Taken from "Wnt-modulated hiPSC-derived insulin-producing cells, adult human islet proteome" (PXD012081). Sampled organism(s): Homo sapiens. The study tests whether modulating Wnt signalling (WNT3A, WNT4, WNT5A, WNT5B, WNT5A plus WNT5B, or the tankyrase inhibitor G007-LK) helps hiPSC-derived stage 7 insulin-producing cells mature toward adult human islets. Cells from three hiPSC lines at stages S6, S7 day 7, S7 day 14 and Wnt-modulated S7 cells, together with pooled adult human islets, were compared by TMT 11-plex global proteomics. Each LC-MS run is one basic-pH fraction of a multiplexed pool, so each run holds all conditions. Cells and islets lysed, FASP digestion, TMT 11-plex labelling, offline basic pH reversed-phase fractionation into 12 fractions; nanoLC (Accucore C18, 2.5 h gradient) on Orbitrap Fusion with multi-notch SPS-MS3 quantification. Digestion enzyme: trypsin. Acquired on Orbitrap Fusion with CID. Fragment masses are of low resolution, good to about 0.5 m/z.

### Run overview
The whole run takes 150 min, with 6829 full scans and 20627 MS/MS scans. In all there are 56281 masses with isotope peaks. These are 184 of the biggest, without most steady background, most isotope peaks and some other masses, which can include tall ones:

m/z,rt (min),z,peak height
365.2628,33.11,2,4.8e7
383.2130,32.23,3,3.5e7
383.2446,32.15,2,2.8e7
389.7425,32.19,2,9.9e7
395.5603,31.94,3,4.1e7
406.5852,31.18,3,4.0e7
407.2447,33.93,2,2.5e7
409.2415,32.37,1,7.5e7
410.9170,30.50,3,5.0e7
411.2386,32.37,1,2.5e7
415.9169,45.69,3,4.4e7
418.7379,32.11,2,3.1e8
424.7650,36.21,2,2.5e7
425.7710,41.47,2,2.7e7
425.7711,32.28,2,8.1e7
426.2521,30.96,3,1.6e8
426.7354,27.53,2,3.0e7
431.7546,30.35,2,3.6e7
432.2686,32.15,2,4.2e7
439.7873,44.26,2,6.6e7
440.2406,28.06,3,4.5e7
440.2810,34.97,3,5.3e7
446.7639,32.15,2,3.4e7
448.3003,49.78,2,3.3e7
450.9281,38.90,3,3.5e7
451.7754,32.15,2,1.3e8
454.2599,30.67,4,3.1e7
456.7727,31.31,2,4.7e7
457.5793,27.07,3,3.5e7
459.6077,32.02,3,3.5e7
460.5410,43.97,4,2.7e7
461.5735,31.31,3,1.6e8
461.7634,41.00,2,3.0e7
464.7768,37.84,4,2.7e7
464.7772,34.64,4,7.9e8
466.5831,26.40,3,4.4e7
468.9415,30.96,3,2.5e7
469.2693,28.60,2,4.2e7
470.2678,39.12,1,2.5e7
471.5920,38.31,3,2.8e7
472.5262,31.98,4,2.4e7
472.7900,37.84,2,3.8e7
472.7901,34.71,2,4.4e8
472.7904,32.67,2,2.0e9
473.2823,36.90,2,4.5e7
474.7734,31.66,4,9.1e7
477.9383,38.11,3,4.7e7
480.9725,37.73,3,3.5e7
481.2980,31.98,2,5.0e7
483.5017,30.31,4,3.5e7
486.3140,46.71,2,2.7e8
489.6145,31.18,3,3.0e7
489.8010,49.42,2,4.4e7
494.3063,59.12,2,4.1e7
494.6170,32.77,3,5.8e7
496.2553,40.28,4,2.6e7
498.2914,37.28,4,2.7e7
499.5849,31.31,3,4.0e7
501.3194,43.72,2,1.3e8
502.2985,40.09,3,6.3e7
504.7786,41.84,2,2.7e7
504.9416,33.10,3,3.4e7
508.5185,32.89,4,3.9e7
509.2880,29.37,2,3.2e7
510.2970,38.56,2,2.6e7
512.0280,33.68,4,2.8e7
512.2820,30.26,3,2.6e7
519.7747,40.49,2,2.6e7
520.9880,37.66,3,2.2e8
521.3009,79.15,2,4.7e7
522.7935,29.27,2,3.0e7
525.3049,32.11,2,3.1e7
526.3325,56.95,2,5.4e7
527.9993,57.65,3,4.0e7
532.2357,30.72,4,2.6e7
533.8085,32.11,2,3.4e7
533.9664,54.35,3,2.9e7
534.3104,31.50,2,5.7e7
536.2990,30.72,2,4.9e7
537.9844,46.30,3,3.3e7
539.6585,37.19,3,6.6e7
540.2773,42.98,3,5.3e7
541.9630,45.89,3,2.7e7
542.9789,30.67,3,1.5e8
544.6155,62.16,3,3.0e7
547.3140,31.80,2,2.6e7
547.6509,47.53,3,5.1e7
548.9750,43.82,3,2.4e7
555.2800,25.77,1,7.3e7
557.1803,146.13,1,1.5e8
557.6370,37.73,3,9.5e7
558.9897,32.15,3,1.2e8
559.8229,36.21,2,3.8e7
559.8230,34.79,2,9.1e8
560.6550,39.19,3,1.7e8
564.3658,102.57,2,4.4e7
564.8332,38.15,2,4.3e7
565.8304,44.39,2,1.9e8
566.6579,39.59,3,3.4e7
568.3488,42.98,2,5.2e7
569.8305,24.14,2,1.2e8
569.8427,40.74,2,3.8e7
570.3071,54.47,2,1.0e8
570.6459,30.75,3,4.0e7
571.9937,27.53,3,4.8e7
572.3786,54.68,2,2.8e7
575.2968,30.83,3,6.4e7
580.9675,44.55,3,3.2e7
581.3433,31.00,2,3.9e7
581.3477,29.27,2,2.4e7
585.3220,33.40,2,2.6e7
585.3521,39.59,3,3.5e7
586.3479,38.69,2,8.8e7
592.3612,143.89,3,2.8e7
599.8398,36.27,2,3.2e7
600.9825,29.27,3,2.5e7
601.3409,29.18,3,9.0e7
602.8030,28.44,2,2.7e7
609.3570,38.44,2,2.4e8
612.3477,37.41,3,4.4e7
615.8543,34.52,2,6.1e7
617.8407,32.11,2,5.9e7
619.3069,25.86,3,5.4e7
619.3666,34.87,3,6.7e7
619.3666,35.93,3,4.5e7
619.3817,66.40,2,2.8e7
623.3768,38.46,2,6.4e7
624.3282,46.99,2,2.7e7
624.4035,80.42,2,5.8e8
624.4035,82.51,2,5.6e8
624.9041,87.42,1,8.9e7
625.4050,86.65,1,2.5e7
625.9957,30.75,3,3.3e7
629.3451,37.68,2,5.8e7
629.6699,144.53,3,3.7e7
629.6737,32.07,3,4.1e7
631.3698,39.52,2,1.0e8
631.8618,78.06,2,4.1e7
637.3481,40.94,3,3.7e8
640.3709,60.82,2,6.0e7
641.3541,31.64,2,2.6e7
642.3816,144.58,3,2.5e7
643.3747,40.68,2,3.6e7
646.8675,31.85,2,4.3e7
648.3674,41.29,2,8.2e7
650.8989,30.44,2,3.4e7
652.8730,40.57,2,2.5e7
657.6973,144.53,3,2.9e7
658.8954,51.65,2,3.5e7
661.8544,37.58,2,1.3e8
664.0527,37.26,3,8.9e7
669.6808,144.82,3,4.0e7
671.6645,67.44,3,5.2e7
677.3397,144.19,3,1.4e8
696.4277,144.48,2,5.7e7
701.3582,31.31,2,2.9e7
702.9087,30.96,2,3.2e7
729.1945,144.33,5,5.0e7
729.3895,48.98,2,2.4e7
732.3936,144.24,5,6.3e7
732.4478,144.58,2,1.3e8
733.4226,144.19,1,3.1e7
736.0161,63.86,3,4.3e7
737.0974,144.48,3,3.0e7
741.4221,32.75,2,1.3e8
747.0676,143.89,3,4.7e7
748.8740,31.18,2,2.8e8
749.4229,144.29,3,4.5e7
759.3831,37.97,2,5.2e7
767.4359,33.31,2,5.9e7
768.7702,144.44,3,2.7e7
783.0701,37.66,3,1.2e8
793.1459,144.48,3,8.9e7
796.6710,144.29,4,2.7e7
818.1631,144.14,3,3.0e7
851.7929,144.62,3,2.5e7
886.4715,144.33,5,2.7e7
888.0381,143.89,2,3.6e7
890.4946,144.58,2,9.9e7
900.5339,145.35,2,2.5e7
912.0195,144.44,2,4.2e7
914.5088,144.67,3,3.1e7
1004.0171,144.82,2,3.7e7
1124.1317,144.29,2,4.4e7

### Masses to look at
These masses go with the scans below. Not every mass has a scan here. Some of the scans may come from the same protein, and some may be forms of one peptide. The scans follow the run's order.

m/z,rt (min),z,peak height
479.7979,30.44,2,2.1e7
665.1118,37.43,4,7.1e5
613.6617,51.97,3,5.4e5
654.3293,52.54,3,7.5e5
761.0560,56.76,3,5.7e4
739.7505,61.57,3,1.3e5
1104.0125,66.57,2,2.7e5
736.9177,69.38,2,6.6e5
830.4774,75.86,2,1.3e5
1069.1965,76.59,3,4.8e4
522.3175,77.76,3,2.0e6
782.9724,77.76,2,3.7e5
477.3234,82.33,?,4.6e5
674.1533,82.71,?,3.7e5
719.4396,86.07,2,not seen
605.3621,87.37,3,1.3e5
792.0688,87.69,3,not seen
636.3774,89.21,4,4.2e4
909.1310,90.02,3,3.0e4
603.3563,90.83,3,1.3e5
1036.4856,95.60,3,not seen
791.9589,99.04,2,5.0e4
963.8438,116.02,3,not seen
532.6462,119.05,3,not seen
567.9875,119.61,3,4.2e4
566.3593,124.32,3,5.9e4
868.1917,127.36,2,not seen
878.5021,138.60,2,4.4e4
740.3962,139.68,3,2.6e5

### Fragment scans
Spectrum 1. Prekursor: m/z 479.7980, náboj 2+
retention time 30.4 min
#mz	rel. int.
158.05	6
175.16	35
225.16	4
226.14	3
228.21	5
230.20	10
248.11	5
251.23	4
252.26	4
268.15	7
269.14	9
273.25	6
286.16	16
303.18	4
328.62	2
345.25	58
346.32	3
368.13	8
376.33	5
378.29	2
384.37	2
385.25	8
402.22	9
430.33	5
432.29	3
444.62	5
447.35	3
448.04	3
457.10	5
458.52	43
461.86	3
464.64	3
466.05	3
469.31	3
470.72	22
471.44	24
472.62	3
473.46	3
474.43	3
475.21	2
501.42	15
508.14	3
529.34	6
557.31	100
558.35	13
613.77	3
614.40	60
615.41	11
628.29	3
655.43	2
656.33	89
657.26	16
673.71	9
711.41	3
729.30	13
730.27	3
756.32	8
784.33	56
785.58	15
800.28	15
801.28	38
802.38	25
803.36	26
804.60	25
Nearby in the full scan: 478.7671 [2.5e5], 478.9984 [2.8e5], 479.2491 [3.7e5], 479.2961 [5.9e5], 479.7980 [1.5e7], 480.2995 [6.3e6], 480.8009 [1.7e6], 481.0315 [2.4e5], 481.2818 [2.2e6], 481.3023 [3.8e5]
Peak assignments: y1 +R at 175.16, y3 +IG at 345.25, y5 +IV at 557.31, b2 +[TMT6plex]-GD at 402.22, b4 +IV at 614.40, y6-NH3 at 655.43, b2-NH3 at 385.25, prec-H2O 2+ at 470.72, y5 13C at 558.35, b4 13C at 615.41
Peptide call: [TMT6plex]-GDIVIGR [60%]; alternatively anything else [40%]

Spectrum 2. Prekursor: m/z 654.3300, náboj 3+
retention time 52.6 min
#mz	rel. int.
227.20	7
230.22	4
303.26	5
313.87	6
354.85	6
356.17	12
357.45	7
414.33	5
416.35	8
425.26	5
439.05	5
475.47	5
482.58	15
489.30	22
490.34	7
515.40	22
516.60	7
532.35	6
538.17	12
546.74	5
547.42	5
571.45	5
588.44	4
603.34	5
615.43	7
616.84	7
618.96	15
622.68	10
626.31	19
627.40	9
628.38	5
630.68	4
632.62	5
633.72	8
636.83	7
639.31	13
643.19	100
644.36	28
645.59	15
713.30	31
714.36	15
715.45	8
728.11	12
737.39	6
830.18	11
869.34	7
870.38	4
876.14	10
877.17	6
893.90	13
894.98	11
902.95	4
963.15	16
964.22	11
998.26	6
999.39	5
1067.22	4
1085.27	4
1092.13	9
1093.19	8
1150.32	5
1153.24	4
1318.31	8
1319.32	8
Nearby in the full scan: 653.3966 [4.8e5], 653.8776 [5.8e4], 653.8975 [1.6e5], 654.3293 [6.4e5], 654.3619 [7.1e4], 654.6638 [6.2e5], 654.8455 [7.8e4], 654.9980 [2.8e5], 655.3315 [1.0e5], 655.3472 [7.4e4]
Peak assignments: y3 +WQR at 489.30, y5 +SH at 713.30, y6 +Y at 876.14, y7 +S at 963.15, y7 2+ at 482.58, y8 +E at 1092.13, y8 2+ at 546.74, y10 +PE at 1318.31, b3 +[TMT6plex]-VSV at 515.40, b4 +Q at 643.19, b6 +PE at 869.34, b7 +E at 998.26, b8 +S at 1085.27, b12 2+ at 830.18, b13 2+ +Q at 893.90, y8-NH3 2+ or y8-H2O 2+ at 538.17, y4 or b4-NH3 at 626.31, b11-NH3 2+ or b11-H2O 2+ at 728.11, y3 13C at 490.34, b4 13C at 644.36, y5 13C at 714.36, b6 13C at 870.38, y6 13C at 877.17, y7 13C at 964.22, b7 13C at 999.39, y8 13C at 1093.19, y10 13C at 1319.32
Peptide call: [TMT6plex]-VSVQPEESYSHWQR [99%]

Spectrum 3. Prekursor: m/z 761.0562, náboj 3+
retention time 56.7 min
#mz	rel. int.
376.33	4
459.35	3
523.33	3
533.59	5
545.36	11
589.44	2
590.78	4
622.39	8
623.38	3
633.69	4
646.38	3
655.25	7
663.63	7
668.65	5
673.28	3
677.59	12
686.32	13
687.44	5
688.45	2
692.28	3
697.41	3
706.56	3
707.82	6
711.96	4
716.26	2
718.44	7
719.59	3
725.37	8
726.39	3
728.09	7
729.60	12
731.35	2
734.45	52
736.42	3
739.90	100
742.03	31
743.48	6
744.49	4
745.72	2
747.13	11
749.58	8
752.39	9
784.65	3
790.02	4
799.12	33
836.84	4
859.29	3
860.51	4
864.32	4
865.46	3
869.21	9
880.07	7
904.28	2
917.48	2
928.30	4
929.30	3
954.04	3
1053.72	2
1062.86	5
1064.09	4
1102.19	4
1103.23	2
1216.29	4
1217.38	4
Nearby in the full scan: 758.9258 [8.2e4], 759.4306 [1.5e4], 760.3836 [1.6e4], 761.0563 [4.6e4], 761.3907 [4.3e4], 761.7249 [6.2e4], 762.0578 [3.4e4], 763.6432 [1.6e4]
Peak assignments: y1 +K[TMT6plex] at 376.33, y2 +M[Oxidation] at 523.33, y3 +Y at 686.32, y9 2+ at 711.96, y13 2+ at 869.21, b3 +[TMT6plex]-SLD at 545.36, b5 +GA at 673.28, b7 +SV at 859.29, b11 2+ at 677.59, b12 2+ +E at 742.03, b14 2+ +IY at 880.07, y10-H2O 2+ at 752.39, y3 13C at 687.44
Peptide call: [TMT6plex]-SLDGASVNENHEIYM[Oxidation]K[TMT6plex] [99%]

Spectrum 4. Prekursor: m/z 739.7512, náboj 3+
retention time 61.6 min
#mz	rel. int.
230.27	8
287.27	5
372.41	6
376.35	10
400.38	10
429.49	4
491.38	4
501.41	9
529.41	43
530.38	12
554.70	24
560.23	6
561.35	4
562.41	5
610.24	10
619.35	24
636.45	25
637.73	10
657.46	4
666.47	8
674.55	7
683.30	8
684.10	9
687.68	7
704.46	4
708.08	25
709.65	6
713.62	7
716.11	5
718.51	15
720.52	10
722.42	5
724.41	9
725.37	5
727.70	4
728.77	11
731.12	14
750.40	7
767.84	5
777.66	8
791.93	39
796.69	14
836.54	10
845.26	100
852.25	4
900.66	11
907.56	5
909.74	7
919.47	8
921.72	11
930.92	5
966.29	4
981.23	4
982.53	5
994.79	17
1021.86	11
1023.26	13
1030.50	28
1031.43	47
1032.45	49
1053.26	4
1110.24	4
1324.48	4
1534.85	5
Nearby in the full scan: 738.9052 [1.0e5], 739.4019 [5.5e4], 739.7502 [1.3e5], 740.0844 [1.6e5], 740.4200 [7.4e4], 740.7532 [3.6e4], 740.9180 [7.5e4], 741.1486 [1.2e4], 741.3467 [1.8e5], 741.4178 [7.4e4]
Peak assignments: y1 +K[TMT6plex] at 376.35, y3 +PY at 636.45, y4 +N at 750.40, y5 2+ +K[TMT6plex] at 554.70, y9 2+ at 796.69, y10 2+ +P at 845.26, y11 2+ +E at 909.74, y12 2+ +L at 966.29, b1 +[TMT6plex]-G at 287.27, b2 +L at 400.38, b3 +E at 529.41, b7 2+ at 491.38, b10 2+ +EK[TMT6plex]N at 791.93, b12 2+ +PY at 921.72, y7-H2O 2+ at 674.55, y11-H2O 2+ at 900.66, a2 at 372.41, a3 at 501.41, y6 2+ or y3-NH3 at 619.35, b3 13C at 530.38
Peptide call: [TMT6plex]-GLEPPEEEK[TMT6plex]NPYK[TMT6plex] [99%]

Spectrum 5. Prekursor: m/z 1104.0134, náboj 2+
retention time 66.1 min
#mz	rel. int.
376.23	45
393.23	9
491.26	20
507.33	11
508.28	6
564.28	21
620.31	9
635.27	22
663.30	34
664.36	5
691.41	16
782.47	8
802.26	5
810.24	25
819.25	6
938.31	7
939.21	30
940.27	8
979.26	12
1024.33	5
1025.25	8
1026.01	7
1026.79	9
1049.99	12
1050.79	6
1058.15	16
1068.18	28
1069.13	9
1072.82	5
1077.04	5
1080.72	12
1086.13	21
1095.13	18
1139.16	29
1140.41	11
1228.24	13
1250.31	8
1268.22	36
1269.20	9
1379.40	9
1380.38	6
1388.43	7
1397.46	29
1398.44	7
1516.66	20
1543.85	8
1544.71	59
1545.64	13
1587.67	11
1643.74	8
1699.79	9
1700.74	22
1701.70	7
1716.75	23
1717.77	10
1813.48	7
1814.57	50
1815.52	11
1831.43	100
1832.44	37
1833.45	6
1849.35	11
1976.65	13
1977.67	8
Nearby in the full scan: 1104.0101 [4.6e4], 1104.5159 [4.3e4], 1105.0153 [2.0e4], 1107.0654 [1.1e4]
Peak assignments: y1 +K[TMT6plex] at 376.23, y2 +D at 491.26, y3 +E at 620.31, y4 +A at 691.41, y5 +Q at 819.25, y6 +C[Carbamidomethyl] at 979.26, y8 +EC[Carbamidomethyl] at 1268.22, y9 +Q[Deamidated] at 1397.46, y10 +F at 1544.71, y11 +V at 1643.74, y12 +G at 1700.74, y13 +N at 1814.57, b1 +[TMT6plex]-Y at 393.23, b2 +N at 507.33, b3 +G at 564.28, b4 +V at 663.30, b5 +F at 810.24, b6 +Q[Deamidated] at 939.21, b8 +EC[Carbamidomethyl] at 1228.24, b9 +C[Carbamidomethyl] at 1388.43, b10 +Q at 1516.66, b11 +A at 1587.67, b12 +E at 1716.75, b13 +D at 1831.43, y5-NH3 at 802.26, y8-H2O at 1250.31, y9-H2O at 1379.40, b13-H2O at 1813.48, a4 at 635.27, a5 at 782.47, prec-H2O 2+ at 1095.13, b4 13C at 664.36, b6 13C at 940.27, y8 13C at 1269.20, y9 13C at 1398.44, y10 13C at 1545.64, y12 13C at 1701.70, b12 13C at 1717.77, y13 13C at 1815.52, b13 13C at 1832.44
Peptide call: [TMT6plex]-YNGVFQ[Deamidated]EC[Carbamidomethyl]C[Carbamidomethyl]QAEDK[TMT6plex] [98%]

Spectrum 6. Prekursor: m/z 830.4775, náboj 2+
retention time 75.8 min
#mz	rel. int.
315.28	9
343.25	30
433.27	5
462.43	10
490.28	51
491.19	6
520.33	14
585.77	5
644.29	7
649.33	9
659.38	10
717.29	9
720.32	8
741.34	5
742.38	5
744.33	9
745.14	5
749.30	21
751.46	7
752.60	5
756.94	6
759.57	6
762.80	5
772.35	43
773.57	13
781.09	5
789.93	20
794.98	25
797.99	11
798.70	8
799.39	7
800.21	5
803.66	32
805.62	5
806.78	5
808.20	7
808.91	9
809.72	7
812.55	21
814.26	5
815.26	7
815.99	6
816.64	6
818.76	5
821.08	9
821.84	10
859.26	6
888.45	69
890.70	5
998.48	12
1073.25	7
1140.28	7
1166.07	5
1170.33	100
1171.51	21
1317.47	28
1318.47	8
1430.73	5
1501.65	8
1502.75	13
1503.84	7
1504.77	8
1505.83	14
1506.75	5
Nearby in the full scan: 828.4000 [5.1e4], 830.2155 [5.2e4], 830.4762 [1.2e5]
Peak assignments: y2 +GK[TMT6plex] at 433.27, y3 +S at 520.33, y4 +E at 649.33, y5 +A at 720.32, y7 +PA at 888.45, y10 2+ +PGQ at 585.77, y11 2+ +F at 659.38, b1 +[TMT6plex]-L at 343.25, b2 +F at 490.28, b4 +PG at 644.29, b5 +Q at 772.35, y8-H2O at 998.48, a1 at 315.28, a2 at 462.43, a5 at 744.33, b2 13C at 491.19
Peptide call: [TMT6plex]-LFPGQPAAESGK[TMT6plex] [99%]

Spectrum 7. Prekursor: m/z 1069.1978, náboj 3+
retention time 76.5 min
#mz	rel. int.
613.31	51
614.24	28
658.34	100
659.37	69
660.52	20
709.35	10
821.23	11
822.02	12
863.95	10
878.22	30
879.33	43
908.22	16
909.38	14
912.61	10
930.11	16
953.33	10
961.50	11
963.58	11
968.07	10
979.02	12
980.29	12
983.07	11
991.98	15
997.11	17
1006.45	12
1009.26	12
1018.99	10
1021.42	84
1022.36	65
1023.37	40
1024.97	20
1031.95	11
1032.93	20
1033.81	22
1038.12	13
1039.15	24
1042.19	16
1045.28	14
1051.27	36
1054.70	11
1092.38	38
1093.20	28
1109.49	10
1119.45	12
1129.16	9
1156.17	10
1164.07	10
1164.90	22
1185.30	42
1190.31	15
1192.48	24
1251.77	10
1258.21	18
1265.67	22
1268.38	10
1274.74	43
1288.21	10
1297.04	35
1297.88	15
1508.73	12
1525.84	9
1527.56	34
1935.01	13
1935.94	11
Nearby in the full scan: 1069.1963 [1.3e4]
Peak assignments: y4 at 658.34, y5 +Y at 821.23, y6 +G at 878.22, y8 +GA at 1006.45, y14 2+ at 863.95, y20 2+ at 1092.38, b4 at 613.31, b7 +PPT at 908.22, b8 +L at 1021.42, b23 2+ at 1192.48, b8 13C at 1022.36
Peptide call: [TMT6plex]-GPTQPPTLPAGSGSNDETC[Carbamidomethyl]TGAGYPQGK[TMT6plex] with an M+2 precursor [80%]; alternatively [TMT6plex]-GPTQPPTLPAGSGSN[Deamidated]DETC[Carbamidomethyl]TGAGYPQGK[TMT6plex] with an M+1 precursor [5%]; alternatively anything else [15%]
Deamidation and a 13C precursor both add about 1 Da.

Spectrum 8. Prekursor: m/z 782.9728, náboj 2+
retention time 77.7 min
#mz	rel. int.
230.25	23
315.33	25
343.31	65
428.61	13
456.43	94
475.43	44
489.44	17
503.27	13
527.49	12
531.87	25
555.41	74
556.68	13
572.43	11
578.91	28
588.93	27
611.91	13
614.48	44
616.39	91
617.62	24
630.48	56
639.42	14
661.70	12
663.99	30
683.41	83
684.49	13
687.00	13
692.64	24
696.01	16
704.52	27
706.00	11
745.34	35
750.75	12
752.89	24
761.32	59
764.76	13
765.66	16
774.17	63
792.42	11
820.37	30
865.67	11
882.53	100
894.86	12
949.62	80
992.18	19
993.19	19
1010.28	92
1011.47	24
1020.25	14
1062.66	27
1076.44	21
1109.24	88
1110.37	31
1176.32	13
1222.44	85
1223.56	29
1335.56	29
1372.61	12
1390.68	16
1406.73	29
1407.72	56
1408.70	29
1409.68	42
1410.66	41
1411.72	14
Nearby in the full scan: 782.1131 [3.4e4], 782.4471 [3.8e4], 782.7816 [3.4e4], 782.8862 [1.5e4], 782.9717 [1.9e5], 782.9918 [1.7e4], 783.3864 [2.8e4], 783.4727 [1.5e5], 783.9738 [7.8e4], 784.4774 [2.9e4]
Peak assignments: y4 at 503.27, y5 +I at 616.39, y6 +E at 745.34, y7 +H at 882.53, y8 +Q at 1010.28, y9 +V at 1109.24, y10 +L at 1222.44, y10 2+ at 611.91, b1 +[TMT6plex]-L at 343.31, b2 +L at 456.43, b3 +V at 555.41, b4 +Q at 683.41, b5 +H at 820.37, b6 +E at 949.62, b6 2+ at 475.43, b7 +I at 1062.66, b7 2+ at 531.87, b8 2+ +N at 588.93, b9 2+ +T at 639.42, b10 +L at 1390.68, b10 2+ at 696.01, a1 at 315.33, a3 at 527.49, prec-H2O 2+ at 774.17, b4 13C at 684.49, y8 13C at 1011.47, y9 13C at 1110.37, y10 13C at 1223.56
Peptide call: [TMT6plex]-LLVQHEINTLR [99%]

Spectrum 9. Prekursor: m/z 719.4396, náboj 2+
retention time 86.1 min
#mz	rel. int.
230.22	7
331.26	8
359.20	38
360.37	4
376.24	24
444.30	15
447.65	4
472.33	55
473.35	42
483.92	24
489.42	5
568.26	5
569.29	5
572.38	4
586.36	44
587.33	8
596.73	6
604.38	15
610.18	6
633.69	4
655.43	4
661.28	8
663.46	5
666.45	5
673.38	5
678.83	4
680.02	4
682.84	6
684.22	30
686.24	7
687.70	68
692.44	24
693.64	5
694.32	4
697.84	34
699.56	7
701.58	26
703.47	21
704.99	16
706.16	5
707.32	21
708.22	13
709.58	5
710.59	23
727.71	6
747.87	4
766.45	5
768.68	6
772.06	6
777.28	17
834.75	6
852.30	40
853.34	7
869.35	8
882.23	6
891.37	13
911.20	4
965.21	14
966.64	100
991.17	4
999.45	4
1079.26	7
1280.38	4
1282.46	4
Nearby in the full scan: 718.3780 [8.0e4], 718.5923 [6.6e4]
Peak assignments: y1 +K[TMT6plex] at 376.24, y2 +P at 473.35, y3 +I at 586.36, y4 +D at 701.58, y7 +PPA at 966.64, y7 2+ at 483.92, b1 +[TMT6plex]-E at 359.20, b2 +I at 472.33, b4 +PP at 666.45, a1 at 331.26, a2 at 444.30, prec-H2O 2+ at 710.59, b1 13C at 360.37, y3 13C at 587.33
Peptide call: [TMT6plex]-EIPPADIPK[TMT6plex] [99%]

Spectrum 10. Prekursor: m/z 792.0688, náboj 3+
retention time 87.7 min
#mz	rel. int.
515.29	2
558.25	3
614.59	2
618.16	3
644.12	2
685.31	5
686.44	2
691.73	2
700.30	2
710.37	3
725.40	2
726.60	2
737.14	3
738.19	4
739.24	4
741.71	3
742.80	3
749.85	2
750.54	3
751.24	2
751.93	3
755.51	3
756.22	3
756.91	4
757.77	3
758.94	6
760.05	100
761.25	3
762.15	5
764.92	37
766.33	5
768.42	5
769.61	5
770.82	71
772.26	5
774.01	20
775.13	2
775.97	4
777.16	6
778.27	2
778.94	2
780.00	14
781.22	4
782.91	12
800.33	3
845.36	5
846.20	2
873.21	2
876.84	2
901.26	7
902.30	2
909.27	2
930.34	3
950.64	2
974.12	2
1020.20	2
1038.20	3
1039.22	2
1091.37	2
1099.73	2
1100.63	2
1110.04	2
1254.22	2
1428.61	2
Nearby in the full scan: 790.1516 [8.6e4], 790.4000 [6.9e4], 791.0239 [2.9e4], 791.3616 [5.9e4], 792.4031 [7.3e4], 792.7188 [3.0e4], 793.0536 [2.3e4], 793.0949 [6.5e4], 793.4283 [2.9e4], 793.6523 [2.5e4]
Peak assignments: y6 at 685.31, y7 +D at 800.33, y8 +T at 901.26, y13 2+ at 751.24, b3 +[TMT6plex]-VND at 558.25, b5 +TD at 774.01, b6 +V at 873.21, b9 2+ +TNM[Oxidation] at 618.16, b15 2+ at 930.34, b5-H2O at 756.22, y6 13C at 686.44, b5 13C at 775.13, y8 13C at 902.30
Peptide call: [TMT6plex]-VNDTDVTNM[Oxidation]THTDAVNLLR [99%]

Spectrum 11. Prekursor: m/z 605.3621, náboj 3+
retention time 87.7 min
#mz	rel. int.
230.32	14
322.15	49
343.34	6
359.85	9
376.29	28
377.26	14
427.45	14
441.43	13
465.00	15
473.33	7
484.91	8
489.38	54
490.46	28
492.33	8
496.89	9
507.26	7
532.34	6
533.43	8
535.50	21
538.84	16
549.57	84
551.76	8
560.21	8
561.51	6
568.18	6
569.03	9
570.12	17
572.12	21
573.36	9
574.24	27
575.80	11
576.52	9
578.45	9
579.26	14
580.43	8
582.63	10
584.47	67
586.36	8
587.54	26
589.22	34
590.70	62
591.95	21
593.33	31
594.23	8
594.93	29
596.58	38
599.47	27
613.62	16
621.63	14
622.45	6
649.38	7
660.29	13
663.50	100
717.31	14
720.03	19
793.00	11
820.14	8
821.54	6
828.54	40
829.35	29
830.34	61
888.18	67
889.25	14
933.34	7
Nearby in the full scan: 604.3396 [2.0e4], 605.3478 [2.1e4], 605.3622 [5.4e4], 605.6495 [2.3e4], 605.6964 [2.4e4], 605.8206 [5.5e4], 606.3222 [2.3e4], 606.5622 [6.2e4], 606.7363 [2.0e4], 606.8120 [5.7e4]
Peak assignments: y1 +K[TMT6plex] at 376.29, y2 +I at 489.38, y4 +ID at 717.31, b1 +[TMT6plex]-K[TMT6plex] at 587.54, b3 2+ +MY at 441.43, b4 2+ +S at 484.91, b5 2+ +E at 549.57, b7 2+ +ID at 663.50, b8 2+ +I at 720.03, y3-H2O at 586.36, prec-H2O 3+ at 599.47
Peptide call: [TMT6plex]-K[TMT6plex]MYSEIDIK[TMT6plex] [99%]

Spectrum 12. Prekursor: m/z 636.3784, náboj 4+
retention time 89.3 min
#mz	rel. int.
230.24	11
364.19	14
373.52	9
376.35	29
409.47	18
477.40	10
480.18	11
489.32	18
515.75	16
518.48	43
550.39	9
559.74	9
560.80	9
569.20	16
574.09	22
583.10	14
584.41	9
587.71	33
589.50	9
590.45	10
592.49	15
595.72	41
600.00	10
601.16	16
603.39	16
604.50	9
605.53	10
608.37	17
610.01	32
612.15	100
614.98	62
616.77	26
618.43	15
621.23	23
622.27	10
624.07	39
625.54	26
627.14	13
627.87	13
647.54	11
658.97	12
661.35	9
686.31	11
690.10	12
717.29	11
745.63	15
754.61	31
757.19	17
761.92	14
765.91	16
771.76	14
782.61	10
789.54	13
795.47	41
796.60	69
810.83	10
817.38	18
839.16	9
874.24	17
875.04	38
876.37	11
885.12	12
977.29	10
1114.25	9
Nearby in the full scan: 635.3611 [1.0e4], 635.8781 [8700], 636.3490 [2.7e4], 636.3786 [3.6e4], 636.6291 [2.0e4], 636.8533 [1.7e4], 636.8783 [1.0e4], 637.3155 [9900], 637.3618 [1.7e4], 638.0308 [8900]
Peak assignments: y1 +K[TMT6plex] at 376.35, y7 2+ at 625.54, y8 2+ +E at 690.10, y12 3+ at 624.07, b6 2+ at 583.10, b7 2+ +E at 647.54, b5 2+ or y5 2+ at 518.48, y9 2+ or b9 2+ at 754.61
Peptide call: [TMT6plex]-K[TMT6plex]SVFDEELTNTSK[TMT6plex]K[TMT6plex] [99%]

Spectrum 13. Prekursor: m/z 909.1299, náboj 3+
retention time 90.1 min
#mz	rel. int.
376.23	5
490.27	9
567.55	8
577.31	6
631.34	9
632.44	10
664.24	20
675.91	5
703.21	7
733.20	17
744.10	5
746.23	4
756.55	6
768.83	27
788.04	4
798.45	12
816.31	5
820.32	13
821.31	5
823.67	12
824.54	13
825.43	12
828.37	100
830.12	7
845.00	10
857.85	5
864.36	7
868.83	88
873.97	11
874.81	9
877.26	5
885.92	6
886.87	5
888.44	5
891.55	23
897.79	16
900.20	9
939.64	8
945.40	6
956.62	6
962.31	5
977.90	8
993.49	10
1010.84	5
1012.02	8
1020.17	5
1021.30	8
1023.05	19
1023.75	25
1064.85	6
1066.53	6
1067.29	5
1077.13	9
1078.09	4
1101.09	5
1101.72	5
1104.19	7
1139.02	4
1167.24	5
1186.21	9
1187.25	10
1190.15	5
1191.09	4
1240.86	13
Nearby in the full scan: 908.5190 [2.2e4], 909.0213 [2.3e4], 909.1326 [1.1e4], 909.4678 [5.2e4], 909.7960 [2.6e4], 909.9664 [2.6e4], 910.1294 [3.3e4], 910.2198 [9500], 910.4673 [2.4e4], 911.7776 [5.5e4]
Peak assignments: y4 at 490.27, y6 +NV at 703.21, y11 2+ at 631.34, y17 2+ at 977.90, b6 2+ at 567.55, b8 2+ +C[Carbamidomethyl]G at 675.91, b9 2+ +N at 733.20, b10 2+ +A at 768.83, b14 2+ at 1012.02, b18 2+ at 1240.86
Peptide call: [TMT6plex]-K[TMT6plex]ALQYAC[Carbamidomethyl]GNALVC[Carbamidomethyl]DNVEDAR [90%]

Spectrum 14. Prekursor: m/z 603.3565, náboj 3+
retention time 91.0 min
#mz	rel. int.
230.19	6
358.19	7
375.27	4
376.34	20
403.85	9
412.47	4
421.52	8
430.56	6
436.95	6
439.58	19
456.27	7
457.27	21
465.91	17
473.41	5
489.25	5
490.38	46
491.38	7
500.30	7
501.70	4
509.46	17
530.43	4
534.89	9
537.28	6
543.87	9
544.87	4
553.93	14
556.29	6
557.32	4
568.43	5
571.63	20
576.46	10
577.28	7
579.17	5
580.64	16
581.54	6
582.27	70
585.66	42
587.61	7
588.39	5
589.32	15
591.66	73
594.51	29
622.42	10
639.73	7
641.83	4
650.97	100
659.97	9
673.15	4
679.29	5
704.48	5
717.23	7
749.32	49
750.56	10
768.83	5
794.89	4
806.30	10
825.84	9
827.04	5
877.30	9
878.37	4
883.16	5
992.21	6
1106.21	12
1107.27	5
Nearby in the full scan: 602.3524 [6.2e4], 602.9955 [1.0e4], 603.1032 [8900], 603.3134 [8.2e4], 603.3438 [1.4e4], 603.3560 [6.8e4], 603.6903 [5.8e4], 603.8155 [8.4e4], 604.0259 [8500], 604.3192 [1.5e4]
Peak assignments: y1 +K[TMT6plex] at 376.34, y2 +N at 490.38, y4 +TL at 704.48, b8 2+ at 465.91, b9 2+ +S at 509.46, b12 2+ +STL at 659.97, b10-H2O 2+ at 543.87, b11-H2O 2+ at 594.51, b12-H2O 2+ at 650.97, y2 13C at 491.38
Peptide call: [TMT6plex]-AISTGSLASSTLNK[TMT6plex] [90%]

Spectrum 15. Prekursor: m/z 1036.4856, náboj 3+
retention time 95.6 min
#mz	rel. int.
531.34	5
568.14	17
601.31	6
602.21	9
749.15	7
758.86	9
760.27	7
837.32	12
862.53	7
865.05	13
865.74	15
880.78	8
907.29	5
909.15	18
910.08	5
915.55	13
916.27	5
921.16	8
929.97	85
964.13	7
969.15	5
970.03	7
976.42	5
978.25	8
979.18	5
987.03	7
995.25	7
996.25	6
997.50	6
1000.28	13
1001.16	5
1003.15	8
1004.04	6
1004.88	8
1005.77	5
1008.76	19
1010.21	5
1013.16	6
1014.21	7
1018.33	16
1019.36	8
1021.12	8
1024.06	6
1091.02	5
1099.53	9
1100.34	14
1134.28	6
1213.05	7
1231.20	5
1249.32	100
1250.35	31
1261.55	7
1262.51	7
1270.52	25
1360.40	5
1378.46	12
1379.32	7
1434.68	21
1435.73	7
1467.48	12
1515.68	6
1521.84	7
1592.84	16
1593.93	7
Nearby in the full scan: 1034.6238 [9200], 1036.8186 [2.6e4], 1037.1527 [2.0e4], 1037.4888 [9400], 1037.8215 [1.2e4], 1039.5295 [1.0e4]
Peak assignments: y4 at 568.14, y7 +PED at 909.15, y10 +PEN at 1249.32, y11 +E at 1378.46, y12 +H at 1515.68, y14 2+ +SA at 837.32, b3 +[TMT6plex]-STL at 531.34, b4 +A at 602.21, b6 +GT at 760.27, b7 +F at 907.29, b13 at 1434.68, b14 +S at 1521.84, b15 +A at 1592.84, b16 2+ +H at 865.74, b17 2+ +E at 929.97, b20 2+ +PEN at 1100.34, b22 2+ +PE at 1213.05, b23 2+ +D at 1270.52, b26 2+ +TYE at 1467.48, y11-H2O at 1360.40, b18 2+ or y17-H2O 2+ at 978.25, y7 13C at 910.08, y10 13C at 1250.35, y11 13C at 1379.32, b13 13C at 1435.73, b15 13C at 1593.93
Peptide call: [TMT6plex]-STLAGTFGGLQGDSAHEPENPEDTYER [99%]

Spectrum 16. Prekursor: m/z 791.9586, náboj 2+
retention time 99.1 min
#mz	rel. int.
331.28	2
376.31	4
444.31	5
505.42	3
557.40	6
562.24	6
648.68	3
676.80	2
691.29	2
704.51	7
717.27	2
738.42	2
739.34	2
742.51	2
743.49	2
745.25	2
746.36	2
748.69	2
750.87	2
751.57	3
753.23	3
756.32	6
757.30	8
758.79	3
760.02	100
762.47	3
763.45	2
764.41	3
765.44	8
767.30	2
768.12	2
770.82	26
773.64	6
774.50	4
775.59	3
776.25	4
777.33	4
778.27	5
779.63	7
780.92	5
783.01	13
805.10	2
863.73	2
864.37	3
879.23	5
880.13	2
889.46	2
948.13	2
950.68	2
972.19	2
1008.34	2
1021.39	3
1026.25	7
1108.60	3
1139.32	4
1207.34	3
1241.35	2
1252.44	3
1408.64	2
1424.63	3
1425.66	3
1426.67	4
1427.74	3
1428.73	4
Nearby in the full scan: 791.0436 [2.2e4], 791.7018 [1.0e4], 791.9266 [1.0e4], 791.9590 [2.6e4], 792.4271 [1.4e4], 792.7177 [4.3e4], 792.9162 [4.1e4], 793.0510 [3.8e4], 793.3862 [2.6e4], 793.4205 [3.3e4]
Peak assignments: y1 +K[TMT6plex] at 376.31, y3 +GE at 562.24, y4 +E at 691.29, y5 +S at 778.27, y6 +T at 879.23, b1 +[TMT6plex]-T at 331.28, b2 +L at 444.31, b3 +L at 557.40, b4 +F at 704.51, b7 +TSE at 1021.39, prec-H2O 2+ at 783.01, y6 13C at 880.13
Peptide call: [TMT6plex]-TLLFTSEGEK[TMT6plex] [99%]

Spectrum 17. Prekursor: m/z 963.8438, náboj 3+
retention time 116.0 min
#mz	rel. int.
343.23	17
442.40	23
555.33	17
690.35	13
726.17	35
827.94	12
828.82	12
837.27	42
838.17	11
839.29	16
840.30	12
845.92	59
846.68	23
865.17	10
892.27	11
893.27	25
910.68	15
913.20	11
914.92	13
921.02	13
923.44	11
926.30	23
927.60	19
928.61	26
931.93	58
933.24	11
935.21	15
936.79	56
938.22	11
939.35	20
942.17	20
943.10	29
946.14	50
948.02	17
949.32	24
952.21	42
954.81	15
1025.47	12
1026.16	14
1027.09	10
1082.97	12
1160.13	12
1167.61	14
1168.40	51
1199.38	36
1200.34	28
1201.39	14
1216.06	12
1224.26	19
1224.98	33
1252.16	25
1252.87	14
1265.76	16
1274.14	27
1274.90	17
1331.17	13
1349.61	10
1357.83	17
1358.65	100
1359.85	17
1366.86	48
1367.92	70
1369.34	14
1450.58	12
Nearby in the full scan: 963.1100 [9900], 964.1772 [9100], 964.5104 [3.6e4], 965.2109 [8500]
Peak assignments: y12 2+ at 845.92, y16 2+ at 1026.16, y19 2+ +GNL at 1168.40, y20 2+ +L at 1224.98, y21 2+ +V at 1274.14, b3 +[TMT6plex]-LVL at 555.33, b5 +GN at 726.17, b6 +L at 839.29, b7 +S at 926.30, b10 +GTD at 1199.38, b19 2+ at 1252.16, b21 2+ +PD at 1358.65, b15-H2O 2+ at 892.27, b10 13C at 1200.34
Peptide call: [TMT6plex]-LVLGNLSGTDQLSC[Carbamidomethyl]NSEQK[TMT6plex]PDR [90%]

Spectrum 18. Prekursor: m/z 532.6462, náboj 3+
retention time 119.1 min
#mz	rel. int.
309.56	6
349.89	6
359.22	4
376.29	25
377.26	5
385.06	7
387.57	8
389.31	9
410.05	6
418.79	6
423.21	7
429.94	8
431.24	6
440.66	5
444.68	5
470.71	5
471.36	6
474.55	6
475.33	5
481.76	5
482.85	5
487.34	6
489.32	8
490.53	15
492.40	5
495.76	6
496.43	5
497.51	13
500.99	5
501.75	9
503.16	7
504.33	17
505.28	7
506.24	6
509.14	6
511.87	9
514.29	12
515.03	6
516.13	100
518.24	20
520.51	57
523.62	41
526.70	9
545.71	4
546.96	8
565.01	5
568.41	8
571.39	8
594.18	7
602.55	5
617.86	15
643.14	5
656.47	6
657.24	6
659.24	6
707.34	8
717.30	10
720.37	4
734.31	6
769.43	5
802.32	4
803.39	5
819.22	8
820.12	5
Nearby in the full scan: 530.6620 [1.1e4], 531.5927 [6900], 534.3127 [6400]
Peak assignments: y1 +K[TMT6plex] at 376.29, y2 +Q at 504.33, y4 2+ +C[Carbamidomethyl]L at 389.31, b4 at 656.47, b6 2+ +YC[Carbamidomethyl] at 490.53, prec-H2O 3+ at 526.70, y1 13C at 377.26, y2 13C at 505.28
Peptide call: [TMT6plex]-DVVLYC[Carbamidomethyl]LQK[TMT6plex] [90%]

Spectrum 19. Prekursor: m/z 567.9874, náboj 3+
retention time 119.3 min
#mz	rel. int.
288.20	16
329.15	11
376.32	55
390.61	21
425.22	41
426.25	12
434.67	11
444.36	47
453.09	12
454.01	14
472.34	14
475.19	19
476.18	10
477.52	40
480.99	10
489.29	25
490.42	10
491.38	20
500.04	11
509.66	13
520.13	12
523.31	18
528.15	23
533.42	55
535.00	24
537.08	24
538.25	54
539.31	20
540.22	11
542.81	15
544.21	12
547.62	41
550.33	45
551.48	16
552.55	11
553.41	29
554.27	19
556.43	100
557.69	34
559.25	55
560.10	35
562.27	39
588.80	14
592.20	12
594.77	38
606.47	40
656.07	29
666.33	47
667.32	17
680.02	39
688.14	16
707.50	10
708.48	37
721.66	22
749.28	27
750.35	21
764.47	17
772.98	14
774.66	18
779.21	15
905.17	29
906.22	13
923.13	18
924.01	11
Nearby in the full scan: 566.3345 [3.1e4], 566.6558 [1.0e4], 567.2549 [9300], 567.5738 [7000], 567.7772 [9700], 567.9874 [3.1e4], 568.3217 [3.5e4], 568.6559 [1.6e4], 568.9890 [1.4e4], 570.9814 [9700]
Peak assignments: y2 +LR at 288.20, y3 +H at 425.22, y4 +I at 538.25, y5 +Q at 666.33, y8 2+ +SSL at 477.52, y9 2+ +D at 535.00, b1 +[TMT6plex]-V at 329.15, b3 +FG at 533.42, b5 +TD at 749.28, b12 2+ at 764.47, prec-H2O 3+ at 562.27, y3 13C at 426.25, y4 13C at 539.31, y5 13C at 667.32
Peptide call: [TMT6plex]-VFGTDSSLQIHLR [99%]

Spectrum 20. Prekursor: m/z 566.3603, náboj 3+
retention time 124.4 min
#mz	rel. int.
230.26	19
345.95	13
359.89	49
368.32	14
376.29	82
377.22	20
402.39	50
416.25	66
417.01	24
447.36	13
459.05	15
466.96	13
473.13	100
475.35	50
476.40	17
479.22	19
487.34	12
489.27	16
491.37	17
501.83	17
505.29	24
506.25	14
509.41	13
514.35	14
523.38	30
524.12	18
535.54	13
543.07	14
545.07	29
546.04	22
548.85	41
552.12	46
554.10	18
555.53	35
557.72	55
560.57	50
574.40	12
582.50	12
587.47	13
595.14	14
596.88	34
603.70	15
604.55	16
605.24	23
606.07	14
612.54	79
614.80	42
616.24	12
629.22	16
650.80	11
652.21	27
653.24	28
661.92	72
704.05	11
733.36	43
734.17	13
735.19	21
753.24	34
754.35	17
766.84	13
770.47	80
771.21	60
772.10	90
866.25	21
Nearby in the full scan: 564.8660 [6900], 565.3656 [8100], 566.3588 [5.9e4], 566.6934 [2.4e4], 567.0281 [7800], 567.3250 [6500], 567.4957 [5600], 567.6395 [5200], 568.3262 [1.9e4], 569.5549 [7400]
Peak assignments: y1 +K[TMT6plex] at 376.29, y2 +E at 505.29, y3 +F at 652.21, y4 +T at 753.24, y5 +L at 866.25, y7 2+ +MI at 555.53, b2 2+ +[TMT6plex]-K[TMT6plex]M at 359.89, b3 2+ +I at 416.25, b4 2+ +L at 473.13, b5 2+ +T at 523.38, b6 2+ +F at 596.88, prec-H2O 3+ at 560.57, y4 13C at 754.35
Peptide call: [TMT6plex]-K[TMT6plex]MILTFEK[TMT6plex] [99%]

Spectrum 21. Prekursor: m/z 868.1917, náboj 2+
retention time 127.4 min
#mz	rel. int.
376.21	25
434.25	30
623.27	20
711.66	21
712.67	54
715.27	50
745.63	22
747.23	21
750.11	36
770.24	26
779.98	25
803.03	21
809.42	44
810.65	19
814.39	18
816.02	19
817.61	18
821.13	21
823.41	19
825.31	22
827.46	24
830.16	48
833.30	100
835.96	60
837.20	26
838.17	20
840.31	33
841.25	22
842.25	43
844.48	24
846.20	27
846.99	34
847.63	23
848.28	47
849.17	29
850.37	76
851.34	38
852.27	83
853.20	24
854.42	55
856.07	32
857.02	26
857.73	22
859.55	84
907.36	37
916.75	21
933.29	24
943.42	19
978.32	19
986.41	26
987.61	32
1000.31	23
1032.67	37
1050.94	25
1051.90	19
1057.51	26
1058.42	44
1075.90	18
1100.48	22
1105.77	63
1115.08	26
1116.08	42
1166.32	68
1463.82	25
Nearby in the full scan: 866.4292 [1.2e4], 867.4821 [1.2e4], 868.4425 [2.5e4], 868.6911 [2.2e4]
Peak assignments: -
Peptide call: no peptide assigned

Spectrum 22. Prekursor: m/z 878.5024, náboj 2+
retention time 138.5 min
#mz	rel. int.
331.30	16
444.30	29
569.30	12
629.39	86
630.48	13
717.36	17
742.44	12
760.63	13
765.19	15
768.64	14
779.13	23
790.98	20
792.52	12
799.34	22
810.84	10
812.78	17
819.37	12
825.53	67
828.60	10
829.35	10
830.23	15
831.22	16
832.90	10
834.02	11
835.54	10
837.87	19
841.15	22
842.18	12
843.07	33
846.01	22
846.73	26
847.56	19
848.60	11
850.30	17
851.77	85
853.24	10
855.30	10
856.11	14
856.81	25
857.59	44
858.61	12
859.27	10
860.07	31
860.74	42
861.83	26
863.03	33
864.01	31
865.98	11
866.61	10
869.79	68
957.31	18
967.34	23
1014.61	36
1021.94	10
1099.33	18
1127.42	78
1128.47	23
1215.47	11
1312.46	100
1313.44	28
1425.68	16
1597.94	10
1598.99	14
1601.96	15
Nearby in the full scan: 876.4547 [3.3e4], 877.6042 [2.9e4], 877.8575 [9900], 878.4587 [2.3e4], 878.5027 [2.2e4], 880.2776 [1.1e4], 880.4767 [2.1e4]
Peak assignments: y5 at 629.39, y7 +GI at 799.34, y9 +SQ at 1014.61, y11 +SN at 1215.47, y12 +P at 1312.46, y13 +L at 1425.68, b1 +[TMT6plex]-T at 331.30, b2 +L at 444.30, b6 at 829.35, b7 +Q at 957.31, b9 +GI at 1127.42, y6 or b5 at 742.44, prec-H2O 2+ at 869.79, y5 13C at 630.48, y12 13C at 1313.44
Peptide call: [TMT6plex]-TLPSNSQGIPPFLR [99%]

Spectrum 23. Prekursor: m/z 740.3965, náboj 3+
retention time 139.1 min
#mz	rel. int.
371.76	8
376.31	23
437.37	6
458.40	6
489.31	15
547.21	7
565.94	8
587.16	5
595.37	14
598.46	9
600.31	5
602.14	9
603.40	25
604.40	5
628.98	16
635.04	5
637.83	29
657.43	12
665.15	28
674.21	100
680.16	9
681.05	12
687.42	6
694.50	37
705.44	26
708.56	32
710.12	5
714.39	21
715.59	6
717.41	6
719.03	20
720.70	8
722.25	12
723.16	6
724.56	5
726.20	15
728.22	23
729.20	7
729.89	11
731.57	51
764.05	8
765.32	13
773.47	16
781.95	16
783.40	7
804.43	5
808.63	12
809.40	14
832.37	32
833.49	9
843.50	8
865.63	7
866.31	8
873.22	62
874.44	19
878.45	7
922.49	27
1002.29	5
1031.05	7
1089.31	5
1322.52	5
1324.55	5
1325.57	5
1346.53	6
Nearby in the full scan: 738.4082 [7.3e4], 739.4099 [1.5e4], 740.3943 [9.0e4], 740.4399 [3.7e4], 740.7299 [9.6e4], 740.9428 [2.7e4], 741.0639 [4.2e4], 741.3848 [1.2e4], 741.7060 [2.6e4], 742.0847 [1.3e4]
Peak assignments: y1 +K[TMT6plex] at 376.31, y2 +I at 489.31, y3 +N at 603.40, y5 +GA at 731.57, y6 +T at 832.37, y11 at 1346.53, b2 +[TMT6plex]-DI at 458.40, b3 +H at 595.37, b4 2+ +F at 371.76, b5 2+ +M at 437.37, b7 2+ +PC[Carbamidomethyl] at 565.94, b9 2+ +SG at 637.83, b10 2+ +L at 694.50, b12 2+ +TG at 773.47, b14 2+ +AN at 866.31, b15 2+ +I at 922.49, y4-NH3 at 657.43, b8-H2O 2+ at 600.31, b9-H2O 2+ at 628.98, y11 2+ or y4 at 674.21, y5-NH3 or a4 at 714.39, y3 13C at 604.40, y6 13C at 833.49
Peptide call: [TMT6plex]-DIHFMPC[Carbamidomethyl]SGLTGANIK[TMT6plex] [50%]; alternatively [TMT6plex]-DIHFMPC[Carbamidomethyl]SGLTGANLK[TMT6plex] [50%]
I/L variants: identical fragment masses.

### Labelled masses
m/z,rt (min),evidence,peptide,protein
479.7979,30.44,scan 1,[TMT6plex]-GDIVIGR (uncertain),-
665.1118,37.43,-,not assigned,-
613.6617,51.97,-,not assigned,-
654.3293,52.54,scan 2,[TMT6plex]-VSVQPEESYSHWQR,SUOX
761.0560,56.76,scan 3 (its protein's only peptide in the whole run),[TMT6plex]-SLDGASVNENHEIYM[Oxidation]K[TMT6plex],EPB41L3 (or a close relative) (rests on one peptide)
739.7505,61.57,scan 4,[TMT6plex]-GLEPPEEEK[TMT6plex]NPYK[TMT6plex],DNMT3A
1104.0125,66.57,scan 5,[TMT6plex]-YNGVFQ[Deamidated]EC[Carbamidomethyl]C[Carbamidomethyl]QAEDK[TMT6plex],"ALB of Bos taurus, a contaminant"
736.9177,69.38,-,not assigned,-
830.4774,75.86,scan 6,[TMT6plex]-LFPGQPAAESGK[TMT6plex],PTPN13
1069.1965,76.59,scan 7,[TMT6plex]-GPTQPPTLPAGSGSNDETC[Carbamidomethyl]TGAGYPQGK[TMT6plex] with an M+2 precursor (uncertain),GSPT2
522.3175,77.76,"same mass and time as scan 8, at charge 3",[TMT6plex]-LLVQHEINTLR,RANBP2 (or a close relative)
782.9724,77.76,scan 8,[TMT6plex]-LLVQHEINTLR,RANBP2 (or a close relative)
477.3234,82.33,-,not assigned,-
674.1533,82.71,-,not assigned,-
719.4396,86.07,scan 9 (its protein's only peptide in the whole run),[TMT6plex]-EIPPADIPK[TMT6plex],NKRF (rests on one peptide)
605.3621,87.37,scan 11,[TMT6plex]-K[TMT6plex]MYSEIDIK[TMT6plex],EFTUD2
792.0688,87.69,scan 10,[TMT6plex]-VNDTDVTNM[Oxidation]THTDAVNLLR,PTPN13
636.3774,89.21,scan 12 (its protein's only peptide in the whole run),[TMT6plex]-K[TMT6plex]SVFDEELTNTSK[TMT6plex]K[TMT6plex],DDX27 (rests on one peptide)
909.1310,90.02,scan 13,[TMT6plex]-K[TMT6plex]ALQYAC[Carbamidomethyl]GNALVC[Carbamidomethyl]DNVEDAR,SMC1A
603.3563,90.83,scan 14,[TMT6plex]-AISTGSLASSTLNK[TMT6plex],PTPN13
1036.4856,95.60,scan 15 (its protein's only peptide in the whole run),[TMT6plex]-STLAGTFGGLQGDSAHEPENPEDTYER,REM2 (rests on one peptide)
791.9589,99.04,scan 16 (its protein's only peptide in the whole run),[TMT6plex]-TLLFTSEGEK[TMT6plex],CA5B (rests on one peptide)
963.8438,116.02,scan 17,[TMT6plex]-LVLGNLSGTDQLSC[Carbamidomethyl]NSEQK[TMT6plex]PDR,PTPN13
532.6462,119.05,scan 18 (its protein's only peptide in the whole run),[TMT6plex]-DVVLYC[Carbamidomethyl]LQK[TMT6plex],BCORL1 (rests on one peptide)
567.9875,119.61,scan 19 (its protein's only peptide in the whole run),[TMT6plex]-VFGTDSSLQIHLR,SALL4 (rests on one peptide)
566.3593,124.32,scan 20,[TMT6plex]-K[TMT6plex]MILTFEK[TMT6plex],CTNNBL1
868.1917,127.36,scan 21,not assigned,-
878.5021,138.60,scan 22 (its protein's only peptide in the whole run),[TMT6plex]-TLPSNSQGIPPFLR,REL (rests on one peptide)
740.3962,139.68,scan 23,[TMT6plex]-DIHFMPC[Carbamidomethyl]SGLTGANIK[TMT6plex] (I or L uncertain),GSPT2 (or a close relative)

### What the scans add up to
- Scans 6, 10, 14 and 17: 4 peptides of Tyrosine-protein phosphatase non-receptor type 13 (PTPN13, Q12923). These scans cover residues 175-196, 906-919, 1536-1547 and 1837-1855 of its 2485 residues.
- Scans 7 and 23: 2 peptides of Eukaryotic peptide chain release factor GTP-binding subunit ERF3B (GSPT2, Q8IYD1). These scans cover residues 75-102 and 384-399 of its 628 residues. 1 of the peptides could also come from a close relative.